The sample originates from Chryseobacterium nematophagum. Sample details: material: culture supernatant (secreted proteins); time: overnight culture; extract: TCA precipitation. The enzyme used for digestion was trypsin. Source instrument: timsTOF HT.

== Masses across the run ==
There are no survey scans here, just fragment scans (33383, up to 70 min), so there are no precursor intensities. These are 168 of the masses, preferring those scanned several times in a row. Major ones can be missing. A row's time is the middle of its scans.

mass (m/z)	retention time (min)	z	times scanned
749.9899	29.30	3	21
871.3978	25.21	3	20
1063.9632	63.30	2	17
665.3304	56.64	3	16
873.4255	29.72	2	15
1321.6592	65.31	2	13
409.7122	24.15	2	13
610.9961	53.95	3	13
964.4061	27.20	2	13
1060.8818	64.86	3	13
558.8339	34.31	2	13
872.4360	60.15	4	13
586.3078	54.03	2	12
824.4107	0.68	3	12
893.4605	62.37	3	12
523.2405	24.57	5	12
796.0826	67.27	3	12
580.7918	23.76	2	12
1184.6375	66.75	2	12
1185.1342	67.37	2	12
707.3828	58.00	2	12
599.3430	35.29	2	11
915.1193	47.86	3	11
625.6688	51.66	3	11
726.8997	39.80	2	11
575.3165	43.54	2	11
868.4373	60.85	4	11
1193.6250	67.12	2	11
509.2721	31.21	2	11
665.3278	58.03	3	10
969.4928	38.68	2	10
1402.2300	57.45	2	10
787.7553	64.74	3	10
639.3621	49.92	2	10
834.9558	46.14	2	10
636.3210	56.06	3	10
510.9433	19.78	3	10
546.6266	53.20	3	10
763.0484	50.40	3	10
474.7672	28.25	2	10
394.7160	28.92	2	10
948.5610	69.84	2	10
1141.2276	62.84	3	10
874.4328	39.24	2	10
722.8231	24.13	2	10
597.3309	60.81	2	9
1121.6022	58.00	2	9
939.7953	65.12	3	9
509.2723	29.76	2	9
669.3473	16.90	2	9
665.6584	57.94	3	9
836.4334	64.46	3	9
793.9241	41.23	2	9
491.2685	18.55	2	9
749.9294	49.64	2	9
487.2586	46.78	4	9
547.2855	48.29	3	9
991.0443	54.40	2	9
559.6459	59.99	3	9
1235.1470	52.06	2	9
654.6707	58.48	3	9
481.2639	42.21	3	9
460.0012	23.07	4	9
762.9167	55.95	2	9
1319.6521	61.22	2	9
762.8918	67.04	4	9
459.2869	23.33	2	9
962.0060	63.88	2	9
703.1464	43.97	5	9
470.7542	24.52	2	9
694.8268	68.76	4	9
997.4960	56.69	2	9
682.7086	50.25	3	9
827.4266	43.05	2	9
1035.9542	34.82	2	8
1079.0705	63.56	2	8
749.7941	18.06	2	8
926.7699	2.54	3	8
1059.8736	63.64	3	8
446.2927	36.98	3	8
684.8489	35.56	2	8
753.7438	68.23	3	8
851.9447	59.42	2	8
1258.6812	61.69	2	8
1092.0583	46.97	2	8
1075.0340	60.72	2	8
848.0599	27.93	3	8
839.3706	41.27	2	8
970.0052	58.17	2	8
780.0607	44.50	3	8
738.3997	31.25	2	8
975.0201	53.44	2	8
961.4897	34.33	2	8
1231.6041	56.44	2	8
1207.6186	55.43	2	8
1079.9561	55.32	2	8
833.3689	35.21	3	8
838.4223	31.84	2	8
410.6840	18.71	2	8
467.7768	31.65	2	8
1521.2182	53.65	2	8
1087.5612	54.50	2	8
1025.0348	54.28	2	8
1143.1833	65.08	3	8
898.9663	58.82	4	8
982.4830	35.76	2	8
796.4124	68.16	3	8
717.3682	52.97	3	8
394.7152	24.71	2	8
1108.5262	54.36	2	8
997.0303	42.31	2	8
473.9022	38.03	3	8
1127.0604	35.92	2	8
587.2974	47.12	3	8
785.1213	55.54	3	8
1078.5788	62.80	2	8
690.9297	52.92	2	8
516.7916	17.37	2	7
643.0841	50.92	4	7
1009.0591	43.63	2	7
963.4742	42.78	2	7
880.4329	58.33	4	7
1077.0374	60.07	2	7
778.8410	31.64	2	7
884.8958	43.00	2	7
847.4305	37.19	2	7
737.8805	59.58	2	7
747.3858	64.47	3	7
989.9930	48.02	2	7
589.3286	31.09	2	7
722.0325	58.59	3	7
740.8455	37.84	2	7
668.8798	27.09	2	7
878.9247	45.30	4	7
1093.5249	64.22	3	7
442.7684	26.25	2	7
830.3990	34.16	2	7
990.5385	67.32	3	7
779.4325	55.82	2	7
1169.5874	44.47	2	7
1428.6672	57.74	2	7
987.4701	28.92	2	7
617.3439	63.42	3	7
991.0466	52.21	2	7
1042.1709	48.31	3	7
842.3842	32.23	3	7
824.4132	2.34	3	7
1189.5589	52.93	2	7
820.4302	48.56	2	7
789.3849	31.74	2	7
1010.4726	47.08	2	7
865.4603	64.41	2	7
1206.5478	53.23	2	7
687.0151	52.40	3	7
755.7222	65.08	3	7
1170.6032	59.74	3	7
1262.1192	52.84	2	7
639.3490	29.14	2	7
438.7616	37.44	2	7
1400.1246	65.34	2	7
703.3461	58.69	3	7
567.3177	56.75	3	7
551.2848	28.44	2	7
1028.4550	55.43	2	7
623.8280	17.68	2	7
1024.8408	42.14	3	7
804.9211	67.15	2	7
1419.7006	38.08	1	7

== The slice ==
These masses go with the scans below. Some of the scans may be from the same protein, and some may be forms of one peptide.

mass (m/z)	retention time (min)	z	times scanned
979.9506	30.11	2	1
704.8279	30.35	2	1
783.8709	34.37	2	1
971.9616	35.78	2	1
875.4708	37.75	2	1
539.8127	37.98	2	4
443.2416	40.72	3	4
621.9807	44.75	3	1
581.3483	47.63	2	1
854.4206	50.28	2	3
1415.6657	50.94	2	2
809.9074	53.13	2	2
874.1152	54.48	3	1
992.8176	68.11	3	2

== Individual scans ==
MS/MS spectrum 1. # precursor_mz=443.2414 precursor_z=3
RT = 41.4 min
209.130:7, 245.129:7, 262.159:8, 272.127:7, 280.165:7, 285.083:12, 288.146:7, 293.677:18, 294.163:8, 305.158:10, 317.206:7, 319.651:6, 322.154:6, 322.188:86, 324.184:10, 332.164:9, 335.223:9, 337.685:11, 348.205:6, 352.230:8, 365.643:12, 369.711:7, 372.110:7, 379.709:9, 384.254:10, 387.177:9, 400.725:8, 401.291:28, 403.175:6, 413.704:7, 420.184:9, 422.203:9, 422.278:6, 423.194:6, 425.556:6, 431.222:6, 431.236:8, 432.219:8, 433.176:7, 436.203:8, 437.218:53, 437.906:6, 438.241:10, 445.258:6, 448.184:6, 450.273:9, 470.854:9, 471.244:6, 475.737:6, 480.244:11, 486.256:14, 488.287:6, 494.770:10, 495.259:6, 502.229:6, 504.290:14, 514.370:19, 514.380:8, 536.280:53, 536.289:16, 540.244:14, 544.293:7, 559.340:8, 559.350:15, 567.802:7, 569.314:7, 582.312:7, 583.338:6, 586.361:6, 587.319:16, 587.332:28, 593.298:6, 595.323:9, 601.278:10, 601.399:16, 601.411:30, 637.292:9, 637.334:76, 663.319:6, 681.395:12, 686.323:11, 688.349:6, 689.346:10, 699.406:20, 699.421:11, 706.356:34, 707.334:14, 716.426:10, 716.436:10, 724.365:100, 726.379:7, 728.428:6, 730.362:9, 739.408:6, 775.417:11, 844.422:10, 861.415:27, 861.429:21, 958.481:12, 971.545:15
Peak assignments: nothing assigned
Possible sequences: no reliable match

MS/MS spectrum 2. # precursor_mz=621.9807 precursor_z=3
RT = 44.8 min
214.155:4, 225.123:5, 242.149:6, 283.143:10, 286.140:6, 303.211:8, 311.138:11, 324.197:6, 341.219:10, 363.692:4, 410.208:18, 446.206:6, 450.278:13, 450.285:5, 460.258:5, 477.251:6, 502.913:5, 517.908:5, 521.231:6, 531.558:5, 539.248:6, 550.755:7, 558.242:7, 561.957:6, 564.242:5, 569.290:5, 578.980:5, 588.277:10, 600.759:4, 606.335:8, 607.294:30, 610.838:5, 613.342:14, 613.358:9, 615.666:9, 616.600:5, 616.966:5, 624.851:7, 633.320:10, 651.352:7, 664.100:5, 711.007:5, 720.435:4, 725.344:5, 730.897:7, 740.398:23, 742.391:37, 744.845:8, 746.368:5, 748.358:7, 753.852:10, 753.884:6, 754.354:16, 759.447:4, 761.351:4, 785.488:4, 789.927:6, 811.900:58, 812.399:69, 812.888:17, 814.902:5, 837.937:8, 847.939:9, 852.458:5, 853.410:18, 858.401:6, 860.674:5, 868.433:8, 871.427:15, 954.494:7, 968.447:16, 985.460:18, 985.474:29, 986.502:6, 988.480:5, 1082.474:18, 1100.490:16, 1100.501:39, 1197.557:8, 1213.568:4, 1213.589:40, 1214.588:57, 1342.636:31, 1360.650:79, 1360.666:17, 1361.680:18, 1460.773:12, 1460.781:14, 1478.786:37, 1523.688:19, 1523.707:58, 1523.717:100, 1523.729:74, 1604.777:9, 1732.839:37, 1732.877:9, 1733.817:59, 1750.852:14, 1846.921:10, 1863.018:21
Peak assignments:
mz,ion
1523.717,y11+
1360.650,y10+
812.399,y12++ M+1
1733.817,y13-NH3+
811.900,y12++
1214.588,y9+ M+1
1213.589,y9+
1100.501,y8+
1732.839,y13-H2O+
742.391,y5+
1342.636,y10-H2O+
607.294,y9++
985.474,y7+
410.208,internal VYF
853.410,y6-H2O+
1082.474,y8-H2O+
754.354,y11-NH3++ M+1
968.447,y7-NH3+
871.427,y6+
613.342,y4+
1750.852,y13+
311.138,internal YF
341.219,b3+
753.852,y11-NH3++
283.143,internal YF-CO
1604.777,y12-H2O+
303.211,y2+
550.755,y8++
651.352,b5+
242.149,b2+
324.197,b3-NH3+
539.248,internal YFID
225.123,b2-NH3+
450.285,y3+
214.155,a2+
Possible sequences: {"LQVYFIDNEEYFKR": 0.99}
Protein: starch synthase (D1631_15570, A0A3M7LAJ4)

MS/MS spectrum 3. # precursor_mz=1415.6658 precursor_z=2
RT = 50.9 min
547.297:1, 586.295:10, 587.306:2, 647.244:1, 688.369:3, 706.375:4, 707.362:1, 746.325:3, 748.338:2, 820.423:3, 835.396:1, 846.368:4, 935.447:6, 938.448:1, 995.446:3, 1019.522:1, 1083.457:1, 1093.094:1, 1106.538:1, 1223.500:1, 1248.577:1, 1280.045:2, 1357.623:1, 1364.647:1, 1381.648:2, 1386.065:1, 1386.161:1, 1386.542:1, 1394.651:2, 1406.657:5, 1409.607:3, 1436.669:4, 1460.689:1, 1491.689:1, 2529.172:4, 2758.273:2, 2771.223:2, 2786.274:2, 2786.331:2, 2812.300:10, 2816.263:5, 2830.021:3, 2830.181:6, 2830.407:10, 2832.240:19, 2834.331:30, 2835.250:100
Peak assignments:
mz,ion
586.295,y6+
935.447,b9+
1406.657,precursor-H2O++
706.375,b7+
1436.669,y14+
2529.172,y24+
820.423,b8+
746.325,y7+
688.369,b7-H2O+
1394.651,b13+
Possible sequences: {"STIGTFVNDPTNFGSGLQFTC[Carbamidomethyl]PGNGNK": 0.65, "STIGTFVNDPTNFGSGIQFTC[Carbamidomethyl]PGNGNK": 0.25}
Protein: Fibrobacter succinogenes major paralogous domain-containing protein (D1632_06880, A0A3M7LBJ6)

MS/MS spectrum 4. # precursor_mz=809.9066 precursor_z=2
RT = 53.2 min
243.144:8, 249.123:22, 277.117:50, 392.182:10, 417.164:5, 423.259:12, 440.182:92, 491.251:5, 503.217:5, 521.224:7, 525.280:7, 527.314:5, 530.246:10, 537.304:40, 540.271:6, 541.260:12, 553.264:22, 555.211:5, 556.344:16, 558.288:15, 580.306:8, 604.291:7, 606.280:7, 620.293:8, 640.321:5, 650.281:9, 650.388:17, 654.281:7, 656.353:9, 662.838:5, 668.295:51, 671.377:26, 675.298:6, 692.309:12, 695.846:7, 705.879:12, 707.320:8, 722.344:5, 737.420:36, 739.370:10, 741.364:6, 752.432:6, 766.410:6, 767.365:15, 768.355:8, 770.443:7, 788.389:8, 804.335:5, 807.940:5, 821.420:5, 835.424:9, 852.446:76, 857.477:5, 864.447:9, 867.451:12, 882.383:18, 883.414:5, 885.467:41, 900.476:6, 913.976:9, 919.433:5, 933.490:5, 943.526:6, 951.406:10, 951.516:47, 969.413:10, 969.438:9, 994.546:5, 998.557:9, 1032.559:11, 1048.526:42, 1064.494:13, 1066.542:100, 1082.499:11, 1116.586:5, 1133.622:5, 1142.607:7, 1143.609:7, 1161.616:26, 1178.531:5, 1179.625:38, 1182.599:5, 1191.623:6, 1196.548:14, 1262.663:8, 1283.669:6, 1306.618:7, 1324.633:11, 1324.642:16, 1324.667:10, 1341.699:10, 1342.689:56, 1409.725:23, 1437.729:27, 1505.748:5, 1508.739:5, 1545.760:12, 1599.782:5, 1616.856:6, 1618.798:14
Peak assignments:
mz,ion
1066.542,y9+
440.182,b3+
852.446,y7+
1342.689,y11+
668.295,b5+
277.117,b2+
951.516,y8+
1048.526,y9-H2O+
537.304,y4+
1179.625,y10+
737.420,y6+
1437.729,b12+
1161.616,y10-H2O+
1409.725,a12+
553.264,b4+
249.123,a2+
882.383,b7+
650.388,y5+
1324.642,b11+
767.365,b6+
1196.548,b10+
1618.798,precursor+
1064.494,b9-H2O+
423.259,y3+
1082.499,b9+
739.370,a6+
392.182,internal YLD
969.413,b8+
951.406,b8-H2O+
650.281,b5-H2O+
835.424,y7-NH3+
243.144,internal NK
521.224,internal EYLD
1178.531,b10-H2O+
417.164,internal DVDS
491.251,internal YLDV
Possible sequences: {"FEYLDVDSINKLY": 0.99}
Protein: starch synthase (D1631_15570, A0A3M7LAJ4)

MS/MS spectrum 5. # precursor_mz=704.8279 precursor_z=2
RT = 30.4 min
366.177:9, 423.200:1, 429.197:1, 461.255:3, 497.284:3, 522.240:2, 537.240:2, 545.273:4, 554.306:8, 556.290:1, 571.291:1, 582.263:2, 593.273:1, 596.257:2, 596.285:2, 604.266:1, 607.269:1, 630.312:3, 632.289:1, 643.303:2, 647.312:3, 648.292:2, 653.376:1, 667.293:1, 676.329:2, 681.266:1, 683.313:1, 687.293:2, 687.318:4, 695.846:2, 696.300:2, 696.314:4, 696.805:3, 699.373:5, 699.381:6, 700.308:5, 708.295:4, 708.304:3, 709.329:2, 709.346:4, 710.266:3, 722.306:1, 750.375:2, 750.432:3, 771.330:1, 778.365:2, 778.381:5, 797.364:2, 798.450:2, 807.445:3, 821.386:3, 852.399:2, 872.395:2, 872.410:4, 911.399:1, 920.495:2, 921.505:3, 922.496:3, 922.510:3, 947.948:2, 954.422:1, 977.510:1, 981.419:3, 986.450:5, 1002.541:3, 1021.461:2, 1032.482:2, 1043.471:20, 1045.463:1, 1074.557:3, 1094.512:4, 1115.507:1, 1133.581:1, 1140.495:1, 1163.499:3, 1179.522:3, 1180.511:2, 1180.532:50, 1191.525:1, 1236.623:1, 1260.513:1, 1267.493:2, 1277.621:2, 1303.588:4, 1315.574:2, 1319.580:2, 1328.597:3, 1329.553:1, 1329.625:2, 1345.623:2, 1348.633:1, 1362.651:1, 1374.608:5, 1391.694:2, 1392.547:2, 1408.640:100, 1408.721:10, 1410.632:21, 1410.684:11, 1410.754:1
Peak assignments:
mz,ion
1408.640,precursor+
1180.532,y9+
1043.471,y8+
366.177,b3+
700.308,b6+
986.450,y7+
696.314,precursor-NH3++
709.346,y5+
872.410,y6+
647.312,y10++
1163.499,y9-NH3+
537.240,b5+
522.240,y8++
423.200,b4+
Possible sequences: {"DIHGNYYQWGR": 0.99}
Protein: Fibrobacter succinogenes major paralogous domain-containing protein (D1632_06880, A0A3M7LBJ6)

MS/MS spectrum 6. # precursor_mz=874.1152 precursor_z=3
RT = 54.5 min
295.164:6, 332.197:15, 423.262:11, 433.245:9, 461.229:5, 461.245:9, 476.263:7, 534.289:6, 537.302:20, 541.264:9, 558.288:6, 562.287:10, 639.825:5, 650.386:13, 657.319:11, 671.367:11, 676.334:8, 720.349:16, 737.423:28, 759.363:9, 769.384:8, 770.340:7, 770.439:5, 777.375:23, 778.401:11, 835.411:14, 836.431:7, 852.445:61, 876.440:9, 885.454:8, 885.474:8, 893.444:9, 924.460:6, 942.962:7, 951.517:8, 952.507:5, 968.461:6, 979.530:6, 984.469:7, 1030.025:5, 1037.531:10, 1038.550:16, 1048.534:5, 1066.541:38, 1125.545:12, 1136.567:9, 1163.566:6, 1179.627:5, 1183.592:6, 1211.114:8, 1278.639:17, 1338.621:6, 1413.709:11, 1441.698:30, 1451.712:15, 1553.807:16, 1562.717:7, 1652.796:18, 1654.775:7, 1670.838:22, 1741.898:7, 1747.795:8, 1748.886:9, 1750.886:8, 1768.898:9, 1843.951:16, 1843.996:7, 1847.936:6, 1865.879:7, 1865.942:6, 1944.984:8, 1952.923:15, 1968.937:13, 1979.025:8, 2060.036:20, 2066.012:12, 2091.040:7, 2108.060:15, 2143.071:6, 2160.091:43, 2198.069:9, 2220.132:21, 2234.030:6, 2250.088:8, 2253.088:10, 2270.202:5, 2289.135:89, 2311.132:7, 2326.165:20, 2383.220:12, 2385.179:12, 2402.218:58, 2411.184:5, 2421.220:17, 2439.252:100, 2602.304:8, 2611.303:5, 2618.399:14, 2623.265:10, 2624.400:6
Compared with scan 4, the neutral mass is about 1001.53 Da heavier. The peaks in common include that scan's y3+, y4+, y5+, y6+, y7+, y8+, y9+ and y10+. Shifted by that mass: scan 4's b2+ to 1278.639 (b11+ here), b3+ to 1441.698 (b12+ here), b6+ to 1768.898 (b15+ here), b10+ to 2198.069 (b19+ here), b11+ to 2326.165 (b20+ here).
Peak assignments:
mz,ion
2439.252,b21+
2289.135,y19+
852.445,y7+
2402.218,y20+
2160.091,y18+
1066.541,y9+
1441.698,b12+
737.423,y6+
777.375,b7+
2326.165,b20+
537.302,y4+
1652.796,b14-NH3+
2421.220,b21-H2O+
1278.639,b11+
1843.951,y15+
332.197,b3+
1952.923,b17-H2O+
835.411,b14++
650.386,y5+
2066.012,b18-H2O+
2385.179,y20-NH3+
423.262,y3+
1413.709,a12+
562.287,b5+
433.245,a4+
1136.567,y19-NH3++
876.440,b15-NH3++
1768.898,b15+
759.363,b7-H2O+
2198.069,b19+
461.245,b4+
769.384,b13-NH3++
1211.114,b21-H2O++
1944.984,y16+
676.334,b6+
951.517,y8+
1750.886,b15-H2O+
1865.879,b16-H2O+
476.263,y8++
295.164,y2+
2143.071,y18-NH3+
1030.025,y17++
1179.627,y10+
1048.534,y9-H2O+
639.825,b11++
Possible sequences: {"AFIETNTPKFEYLDVDSINKLY": 0.99}
Protein: starch synthase (D1631_15570, A0A3M7LAJ4)

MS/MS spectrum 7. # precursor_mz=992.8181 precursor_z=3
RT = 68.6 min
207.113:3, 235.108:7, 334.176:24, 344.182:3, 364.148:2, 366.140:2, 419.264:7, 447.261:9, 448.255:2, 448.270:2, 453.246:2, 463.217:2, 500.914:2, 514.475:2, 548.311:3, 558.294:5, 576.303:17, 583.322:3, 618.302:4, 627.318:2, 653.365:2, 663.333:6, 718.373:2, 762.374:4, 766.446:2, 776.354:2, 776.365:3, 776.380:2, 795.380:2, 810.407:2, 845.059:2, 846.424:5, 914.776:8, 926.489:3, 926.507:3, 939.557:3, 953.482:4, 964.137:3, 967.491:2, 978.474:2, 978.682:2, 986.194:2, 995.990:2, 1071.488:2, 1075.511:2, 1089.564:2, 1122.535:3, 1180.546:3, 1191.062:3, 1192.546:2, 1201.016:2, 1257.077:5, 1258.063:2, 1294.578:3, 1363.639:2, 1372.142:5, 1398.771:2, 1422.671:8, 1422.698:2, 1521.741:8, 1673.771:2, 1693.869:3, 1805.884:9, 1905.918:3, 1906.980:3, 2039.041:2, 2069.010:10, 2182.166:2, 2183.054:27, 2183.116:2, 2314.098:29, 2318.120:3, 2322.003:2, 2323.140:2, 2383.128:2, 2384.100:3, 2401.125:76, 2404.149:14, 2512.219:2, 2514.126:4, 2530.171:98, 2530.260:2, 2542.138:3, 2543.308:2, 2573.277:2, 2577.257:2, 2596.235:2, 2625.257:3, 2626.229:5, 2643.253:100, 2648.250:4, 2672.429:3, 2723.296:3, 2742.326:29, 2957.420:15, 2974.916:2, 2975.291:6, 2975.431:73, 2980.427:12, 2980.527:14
Peak assignments:
mz,ion
2643.253,y23+
2530.171,y22+
2401.125,y21+
2742.326,y24+
2314.098,y20+
2183.054,y19+
334.176,b3+
576.303,b5+
2069.010,y18+
447.261,b4+
1422.671,y12+
1521.741,y13+
914.776,y24+++
235.108,b2+
419.264,a4+
663.333,b6+
2626.229,y23-NH3+
846.424,y7+
558.294,b5-H2O+
1257.077,y22-NH3++
953.482,y17++
548.311,a5+
207.113,a2+
1122.535,y9+
2384.100,y21-NH3+
2625.257,y23-H2O+
776.365,b7-H2O+
1294.578,y11+
2383.128,y21-H2O+
1192.546,y21-NH3++
1071.488,b9+
Possible sequences: {"SFVIESMNYVDAVVKGDEFLDEDLNK": 0.99}
Protein: starch synthase (D1631_15570, A0A3M7LAJ4)

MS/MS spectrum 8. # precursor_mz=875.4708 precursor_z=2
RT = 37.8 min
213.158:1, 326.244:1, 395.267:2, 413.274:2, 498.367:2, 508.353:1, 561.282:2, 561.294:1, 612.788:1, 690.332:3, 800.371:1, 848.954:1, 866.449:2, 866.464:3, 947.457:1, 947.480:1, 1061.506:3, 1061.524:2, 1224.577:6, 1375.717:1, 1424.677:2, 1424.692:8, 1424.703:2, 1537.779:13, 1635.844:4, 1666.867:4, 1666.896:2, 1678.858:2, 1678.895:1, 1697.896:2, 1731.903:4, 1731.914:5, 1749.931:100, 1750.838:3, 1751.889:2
Peak assignments:
mz,ion
1749.931,precursor+
1537.779,y13+
1424.692,y12+
1224.577,y10+
690.332,y6+
1061.506,y9+
866.464,precursor-H2O++
413.274,b4+
395.267,b4-H2O+
561.282,y5+
947.457,y8+
213.158,b2+
612.788,y10++
508.353,b5-H2O+
326.244,b3+
1375.717,b12+
Possible sequences: {"IVLSLYNEKEADLDK": 0.99}
Protein: starch synthase (D1631_15570, A0A3M7LAJ4)

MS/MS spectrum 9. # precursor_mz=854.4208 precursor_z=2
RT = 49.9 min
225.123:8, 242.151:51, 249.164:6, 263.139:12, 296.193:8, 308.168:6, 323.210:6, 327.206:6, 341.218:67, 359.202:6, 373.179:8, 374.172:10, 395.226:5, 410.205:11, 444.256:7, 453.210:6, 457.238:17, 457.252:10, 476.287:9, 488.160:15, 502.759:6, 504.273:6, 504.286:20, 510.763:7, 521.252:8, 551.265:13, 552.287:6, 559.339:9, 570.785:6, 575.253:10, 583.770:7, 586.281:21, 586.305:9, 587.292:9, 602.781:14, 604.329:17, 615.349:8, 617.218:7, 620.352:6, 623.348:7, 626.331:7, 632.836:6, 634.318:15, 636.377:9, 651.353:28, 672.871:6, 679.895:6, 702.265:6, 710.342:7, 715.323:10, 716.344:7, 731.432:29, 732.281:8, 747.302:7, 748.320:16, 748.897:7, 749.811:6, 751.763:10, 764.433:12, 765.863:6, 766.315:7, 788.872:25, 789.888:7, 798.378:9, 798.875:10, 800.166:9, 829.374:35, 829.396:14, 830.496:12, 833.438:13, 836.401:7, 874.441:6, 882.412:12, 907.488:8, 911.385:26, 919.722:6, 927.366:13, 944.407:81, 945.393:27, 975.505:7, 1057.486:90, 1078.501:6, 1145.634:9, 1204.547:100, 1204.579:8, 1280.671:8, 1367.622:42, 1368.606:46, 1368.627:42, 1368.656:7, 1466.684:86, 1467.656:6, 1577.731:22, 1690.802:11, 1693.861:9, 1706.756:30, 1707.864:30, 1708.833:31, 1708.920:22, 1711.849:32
Compared with scan 2, this peptide measures about 156.09 Da lighter. Recurring here: that scan's b2+, b3+ and b5+. Shifted by that mass: scan 2's y4+ to 457.238 (y3+ here), y6+ to 715.323 (y5+ here), y7+ to 829.374 (y6+ here), y8+ to 944.407 (y7+ here), y9+ to 1057.486 (y8+ here).
Peak assignments:
mz,ion
1204.547,y9+
1057.486,y8+
1466.684,y11+
944.407,y7+
341.218,b3+
242.151,b2+
1368.627,y10+ M+1
1367.622,y10+
829.374,y6+
651.353,b5+
788.872,y12-H2O++
1577.731,y12-NH3+
586.281,y4+
504.286,b4+
457.238,y3+
634.318,b5-NH3+
488.160,internal DNEE
602.781,y9++
927.366,y7-NH3+
764.433,b6+
263.139,internal VY
410.205,internal VYF
715.323,y5+
476.287,a4+
225.123,b2-NH3+
975.505,b8-H2O+
323.210,b3-H2O+
Possible sequences: {"LQVYFIDNEEYFK": 0.99}
Protein: starch synthase (D1631_15570, A0A3M7LAJ4)

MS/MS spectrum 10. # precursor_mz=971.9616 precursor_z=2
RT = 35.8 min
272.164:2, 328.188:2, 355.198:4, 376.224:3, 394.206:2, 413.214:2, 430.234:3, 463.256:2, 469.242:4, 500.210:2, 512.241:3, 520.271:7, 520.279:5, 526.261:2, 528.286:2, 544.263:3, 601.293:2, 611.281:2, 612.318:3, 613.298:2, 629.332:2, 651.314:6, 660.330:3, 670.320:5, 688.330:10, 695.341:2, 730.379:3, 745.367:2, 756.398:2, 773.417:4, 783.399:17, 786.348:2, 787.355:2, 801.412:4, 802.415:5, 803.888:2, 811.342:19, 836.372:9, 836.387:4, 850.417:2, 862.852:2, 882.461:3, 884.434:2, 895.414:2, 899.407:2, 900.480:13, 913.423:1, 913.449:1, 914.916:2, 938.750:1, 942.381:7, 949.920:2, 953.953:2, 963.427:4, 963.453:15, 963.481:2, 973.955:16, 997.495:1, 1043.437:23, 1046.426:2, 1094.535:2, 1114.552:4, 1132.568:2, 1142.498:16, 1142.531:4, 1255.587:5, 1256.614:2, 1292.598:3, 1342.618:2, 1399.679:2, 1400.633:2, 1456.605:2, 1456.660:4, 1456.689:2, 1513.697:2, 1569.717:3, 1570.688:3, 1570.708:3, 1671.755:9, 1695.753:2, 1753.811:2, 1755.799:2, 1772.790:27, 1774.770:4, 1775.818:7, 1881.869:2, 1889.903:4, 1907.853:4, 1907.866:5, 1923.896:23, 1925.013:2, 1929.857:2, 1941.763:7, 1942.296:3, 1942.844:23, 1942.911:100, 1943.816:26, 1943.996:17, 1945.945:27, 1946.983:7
Peak assignments:
mz,ion
1942.911,precursor+
1772.790,y19+
1043.437,y10+
811.342,y8+
783.399,b10-H2O+
1142.498,y11+
963.453,precursor-NH3++
900.480,b11+
688.330,b9+
836.372,y18++
1671.755,y18+
942.381,y9+
520.271,y6+
651.314,y7+
670.320,b9-H2O+
1255.587,y12+
801.412,b10+
1456.660,y15+
773.417,a10+
1114.552,b13-H2O+
355.198,b4-H2O+
469.242,b6-H2O+
882.461,b11-H2O+
1292.598,b14+
660.330,a9+
1570.708,y17+
376.224,y4+
544.263,b7+
430.234,b5+
1755.799,y19-NH3+
601.293,b8+
463.256,y5+
1342.618,y13+
1695.753,b19+
272.164,b3+
526.261,b7-H2O+
1513.697,y16+
1132.568,b13+
Possible sequences: {"AVTTGGGGSIVTMC[Carbamidomethyl]MGSGATK": 0.99}
Protein: Fibrobacter succinogenes major paralogous domain-containing protein (D1632_06880, A0A3M7LBJ6)

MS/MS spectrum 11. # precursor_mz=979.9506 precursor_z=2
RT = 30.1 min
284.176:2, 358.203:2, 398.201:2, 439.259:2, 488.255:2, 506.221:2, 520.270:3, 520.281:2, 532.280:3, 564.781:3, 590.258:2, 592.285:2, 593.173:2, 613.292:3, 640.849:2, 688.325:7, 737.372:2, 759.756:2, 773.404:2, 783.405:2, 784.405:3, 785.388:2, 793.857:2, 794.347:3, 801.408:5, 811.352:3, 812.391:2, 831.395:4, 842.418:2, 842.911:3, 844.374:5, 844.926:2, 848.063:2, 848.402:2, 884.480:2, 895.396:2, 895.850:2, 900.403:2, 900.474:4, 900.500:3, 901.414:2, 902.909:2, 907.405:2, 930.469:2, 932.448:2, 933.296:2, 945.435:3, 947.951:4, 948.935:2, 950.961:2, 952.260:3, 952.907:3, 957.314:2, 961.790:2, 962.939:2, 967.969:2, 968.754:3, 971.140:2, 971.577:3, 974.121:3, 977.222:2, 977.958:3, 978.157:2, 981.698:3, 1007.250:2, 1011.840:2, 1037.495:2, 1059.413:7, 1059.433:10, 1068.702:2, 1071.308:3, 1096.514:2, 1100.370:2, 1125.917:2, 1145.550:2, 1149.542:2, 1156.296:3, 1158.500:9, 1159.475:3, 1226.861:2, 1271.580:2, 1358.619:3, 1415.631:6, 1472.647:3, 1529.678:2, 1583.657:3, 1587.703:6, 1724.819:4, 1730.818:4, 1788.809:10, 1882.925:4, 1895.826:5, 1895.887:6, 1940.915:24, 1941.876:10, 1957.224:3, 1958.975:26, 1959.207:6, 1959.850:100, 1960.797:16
Compared with scan 10, this peptide measures about 15.98 Da heavier. Shared peaks include scan 10's b9+, b10+, b11+, y6+ and y8+. Moved by the same mass: scan 10's y10+ to 1059.433, y11+ to 1158.500, y12+ to 1271.580, y13+ to 1358.619, y15+ to 1472.647.
Peak assignments:
mz,ion
1059.433,y10+
1788.809,y19+
1158.500,y11+
688.325,b9+
1415.631,y14+
844.374,y18++
801.408,b10+
947.951,precursor-CH4SO++
900.474,b11+
1358.619,y13+
1583.657,b17+
811.352,y8+
1472.647,y15+
520.270,y6+
793.857,y17++
1271.580,y12+
1529.678,y16+
358.203,y4-H2O+
783.405,b10-H2O+
Possible sequences: {"AVTTGGGGSIVTM[Oxidation]C[Carbamidomethyl]MGSGATK": 0.90, "AVTTGGGGSIVTMC[Carbamidomethyl]M[Oxidation]GSGATK": 0.10}
Protein: Fibrobacter succinogenes major paralogous domain-containing protein (D1632_06880, A0A3M7LBJ6)

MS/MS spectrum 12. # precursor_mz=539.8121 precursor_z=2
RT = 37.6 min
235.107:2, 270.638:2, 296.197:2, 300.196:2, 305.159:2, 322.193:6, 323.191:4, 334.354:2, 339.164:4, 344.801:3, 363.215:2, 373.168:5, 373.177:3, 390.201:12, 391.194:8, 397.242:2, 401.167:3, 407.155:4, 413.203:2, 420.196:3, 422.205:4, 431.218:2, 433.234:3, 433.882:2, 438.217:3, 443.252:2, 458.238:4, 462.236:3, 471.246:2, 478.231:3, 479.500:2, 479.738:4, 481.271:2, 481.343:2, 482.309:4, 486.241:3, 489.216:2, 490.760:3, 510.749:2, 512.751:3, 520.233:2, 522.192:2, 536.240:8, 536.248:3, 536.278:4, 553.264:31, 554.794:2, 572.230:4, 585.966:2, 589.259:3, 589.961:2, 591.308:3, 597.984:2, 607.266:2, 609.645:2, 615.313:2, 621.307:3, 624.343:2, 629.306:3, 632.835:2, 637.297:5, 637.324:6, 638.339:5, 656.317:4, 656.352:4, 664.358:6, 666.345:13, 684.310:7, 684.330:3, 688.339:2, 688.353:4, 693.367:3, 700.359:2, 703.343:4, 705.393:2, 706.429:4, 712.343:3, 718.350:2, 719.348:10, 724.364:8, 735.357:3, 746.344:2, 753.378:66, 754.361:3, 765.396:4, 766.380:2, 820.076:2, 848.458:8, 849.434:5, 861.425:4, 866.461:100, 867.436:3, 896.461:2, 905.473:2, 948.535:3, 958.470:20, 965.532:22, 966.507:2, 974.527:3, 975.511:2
Compared with scan 8, the neutral mass is about 671.32 Da lighter. Moved by the same mass: that scan's y10+ to 553.264 (y4+ here), y12+ to 753.378 (y6+ here), y13+ to 866.461 (y7+ here).
Peak assignments:
mz,ion
866.461,y7+
753.378,y6+
553.264,y4+
965.532,y8+
666.345,y5+
390.201,y3+
848.458,y7-H2O+
536.240,y4-NH3+
849.434,y7-NH3+
373.168,y3-NH3+
407.155,internal YNE
478.231,internal SLYN
Possible sequences: {"IVLSLYNEK": 0.99}
Protein: starch synthase (D1631_15570, A0A3M7LAJ4)

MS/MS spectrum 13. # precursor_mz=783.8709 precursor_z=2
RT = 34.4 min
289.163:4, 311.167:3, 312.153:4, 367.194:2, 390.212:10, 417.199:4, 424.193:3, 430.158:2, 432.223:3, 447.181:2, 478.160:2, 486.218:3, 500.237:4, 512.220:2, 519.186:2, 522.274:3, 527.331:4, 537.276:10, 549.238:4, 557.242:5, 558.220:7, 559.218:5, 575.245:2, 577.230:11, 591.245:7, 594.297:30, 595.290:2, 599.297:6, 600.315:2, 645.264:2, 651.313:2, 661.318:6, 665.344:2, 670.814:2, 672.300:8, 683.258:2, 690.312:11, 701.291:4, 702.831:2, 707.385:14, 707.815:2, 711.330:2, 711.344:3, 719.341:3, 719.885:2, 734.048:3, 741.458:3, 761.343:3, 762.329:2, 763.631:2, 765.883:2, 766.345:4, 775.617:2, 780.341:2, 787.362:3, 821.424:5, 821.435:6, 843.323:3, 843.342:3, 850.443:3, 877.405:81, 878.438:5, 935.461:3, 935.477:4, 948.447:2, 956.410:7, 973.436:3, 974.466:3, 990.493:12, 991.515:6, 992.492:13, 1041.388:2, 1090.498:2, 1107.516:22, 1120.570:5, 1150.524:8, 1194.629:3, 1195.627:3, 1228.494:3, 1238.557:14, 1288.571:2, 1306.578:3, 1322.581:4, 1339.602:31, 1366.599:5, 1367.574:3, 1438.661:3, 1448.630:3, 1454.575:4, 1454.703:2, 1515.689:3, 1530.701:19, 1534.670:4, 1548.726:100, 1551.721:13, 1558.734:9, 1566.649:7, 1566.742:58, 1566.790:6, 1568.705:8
Peak assignments:
mz,ion
1339.602,y13+
594.297,y6+
1107.516,y11+
707.385,y7+
1238.557,y12+
992.492,y10+
390.212,y4+
537.276,y5+
558.220,b5-NH3+
956.410,b9-NH3+
557.242,b5-H2O+
821.424,y8+
1322.581,y13-NH3+
289.163,y3+
935.477,y9+
312.153,b3-NH3+
432.223,internal NLGF
311.167,b3-H2O+
974.466,y10-H2O+
843.323,b8-NH3+
1438.661,y14+
973.436,b9+
575.245,b5+
711.330,y14-NH3++
1090.498,y11-NH3+
Possible sequences: {"QVTMDGNNLGFTGGR": 0.99}
Protein: Fibrobacter succinogenes major paralogous domain-containing protein (D1632_06880, A0A3M7LBJ6)

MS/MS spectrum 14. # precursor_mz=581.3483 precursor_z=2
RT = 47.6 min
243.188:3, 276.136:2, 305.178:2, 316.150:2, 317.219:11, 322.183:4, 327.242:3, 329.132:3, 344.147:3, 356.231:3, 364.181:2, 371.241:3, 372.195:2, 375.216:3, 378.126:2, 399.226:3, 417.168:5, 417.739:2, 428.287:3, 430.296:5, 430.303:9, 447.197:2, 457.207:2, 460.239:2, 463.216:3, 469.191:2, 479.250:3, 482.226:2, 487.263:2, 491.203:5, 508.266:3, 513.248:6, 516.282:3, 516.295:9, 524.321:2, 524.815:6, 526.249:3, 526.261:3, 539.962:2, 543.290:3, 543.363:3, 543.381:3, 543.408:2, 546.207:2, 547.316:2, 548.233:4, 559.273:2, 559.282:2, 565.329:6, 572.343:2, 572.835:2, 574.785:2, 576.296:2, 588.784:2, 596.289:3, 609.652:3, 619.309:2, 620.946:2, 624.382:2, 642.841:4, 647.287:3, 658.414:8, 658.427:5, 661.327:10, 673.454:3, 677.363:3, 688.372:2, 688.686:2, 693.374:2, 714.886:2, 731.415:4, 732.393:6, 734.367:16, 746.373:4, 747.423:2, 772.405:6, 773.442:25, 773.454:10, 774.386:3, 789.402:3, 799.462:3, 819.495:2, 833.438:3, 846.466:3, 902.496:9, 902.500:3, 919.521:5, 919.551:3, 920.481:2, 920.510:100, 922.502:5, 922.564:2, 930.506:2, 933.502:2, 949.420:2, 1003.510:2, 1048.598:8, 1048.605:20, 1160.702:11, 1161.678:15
Peak assignments:
mz,ion
920.510,y8+
773.442,y7+
1048.605,y9+
317.219,y3+
430.303,y4+
516.295,y9-NH3++
658.414,y6+
732.393,b6+
902.500,b8+
344.147,internal DN[Deamidated]I
399.226,internal N[Deamidated]ILG
371.241,b3-H2O+
572.343,precursor-H2O++
572.835,precursor-NH3++
619.309,b5+
Possible sequences: {"LKFDN[Deamidated]ILGLK": 0.99}
Protein: starch synthase (D1631_15570, A0A3M7LAJ4)

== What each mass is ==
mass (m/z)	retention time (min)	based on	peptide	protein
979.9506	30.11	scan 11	AVTTGGGGSIVTM[Oxidation]C[Carbamidomethyl]MGSGATK (site uncertain)	Fibrobacter succinogenes major paralogous domain-containing protein (A0A3M7LBJ6)
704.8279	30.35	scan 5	DIHGNYYQWGR	Fibrobacter succinogenes major paralogous domain-containing protein (A0A3M7LBJ6)
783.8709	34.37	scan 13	QVTMDGNNLGFTGGR	Fibrobacter succinogenes major paralogous domain-containing protein (A0A3M7LBJ6)
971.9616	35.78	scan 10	AVTTGGGGSIVTMC[Carbamidomethyl]MGSGATK	Fibrobacter succinogenes major paralogous domain-containing protein (A0A3M7LBJ6)
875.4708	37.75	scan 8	IVLSLYNEKEADLDK	starch synthase (A0A3M7LAJ4)
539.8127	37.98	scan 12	IVLSLYNEK	starch synthase (A0A3M7LAJ4)
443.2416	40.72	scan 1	unassigned	-
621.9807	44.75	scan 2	LQVYFIDNEEYFKR	starch synthase (A0A3M7LAJ4)
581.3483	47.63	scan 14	LKFDN[Deamidated]ILGLK	starch synthase (A0A3M7LAJ4)
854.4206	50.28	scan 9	LQVYFIDNEEYFK	starch synthase (A0A3M7LAJ4)
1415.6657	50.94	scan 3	STIGTFVNDPTNFGSGLQFTC[Carbamidomethyl]PGNGNK (I or L uncertain)	Fibrobacter succinogenes major paralogous domain-containing protein (A0A3M7LBJ6)
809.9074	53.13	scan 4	FEYLDVDSINKLY	starch synthase (A0A3M7LAJ4)
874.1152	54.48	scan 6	AFIETNTPKFEYLDVDSINKLY	starch synthase (A0A3M7LAJ4)
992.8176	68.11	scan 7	SFVIESMNYVDAVVKGDEFLDEDLNK	starch synthase (A0A3M7LAJ4)

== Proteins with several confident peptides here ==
- Scans 2, 4, 6, 7, 8, 9, 12 and 14: 8 peptides of starch synthase (D1631_15570, A0A3M7LAJ4). These scans cover residues 89-102, 171-185, 191-200 and 209-256 of its 256 residues.
- Scans 3, 5, 10, 11 and 13: 4 peptides of Fibrobacter succinogenes major paralogous domain-containing protein (D1632_06880, A0A3M7LBJ6). These scans cover residues 128-142, 423-443, 464-474 and 539-565 of its 630 residues.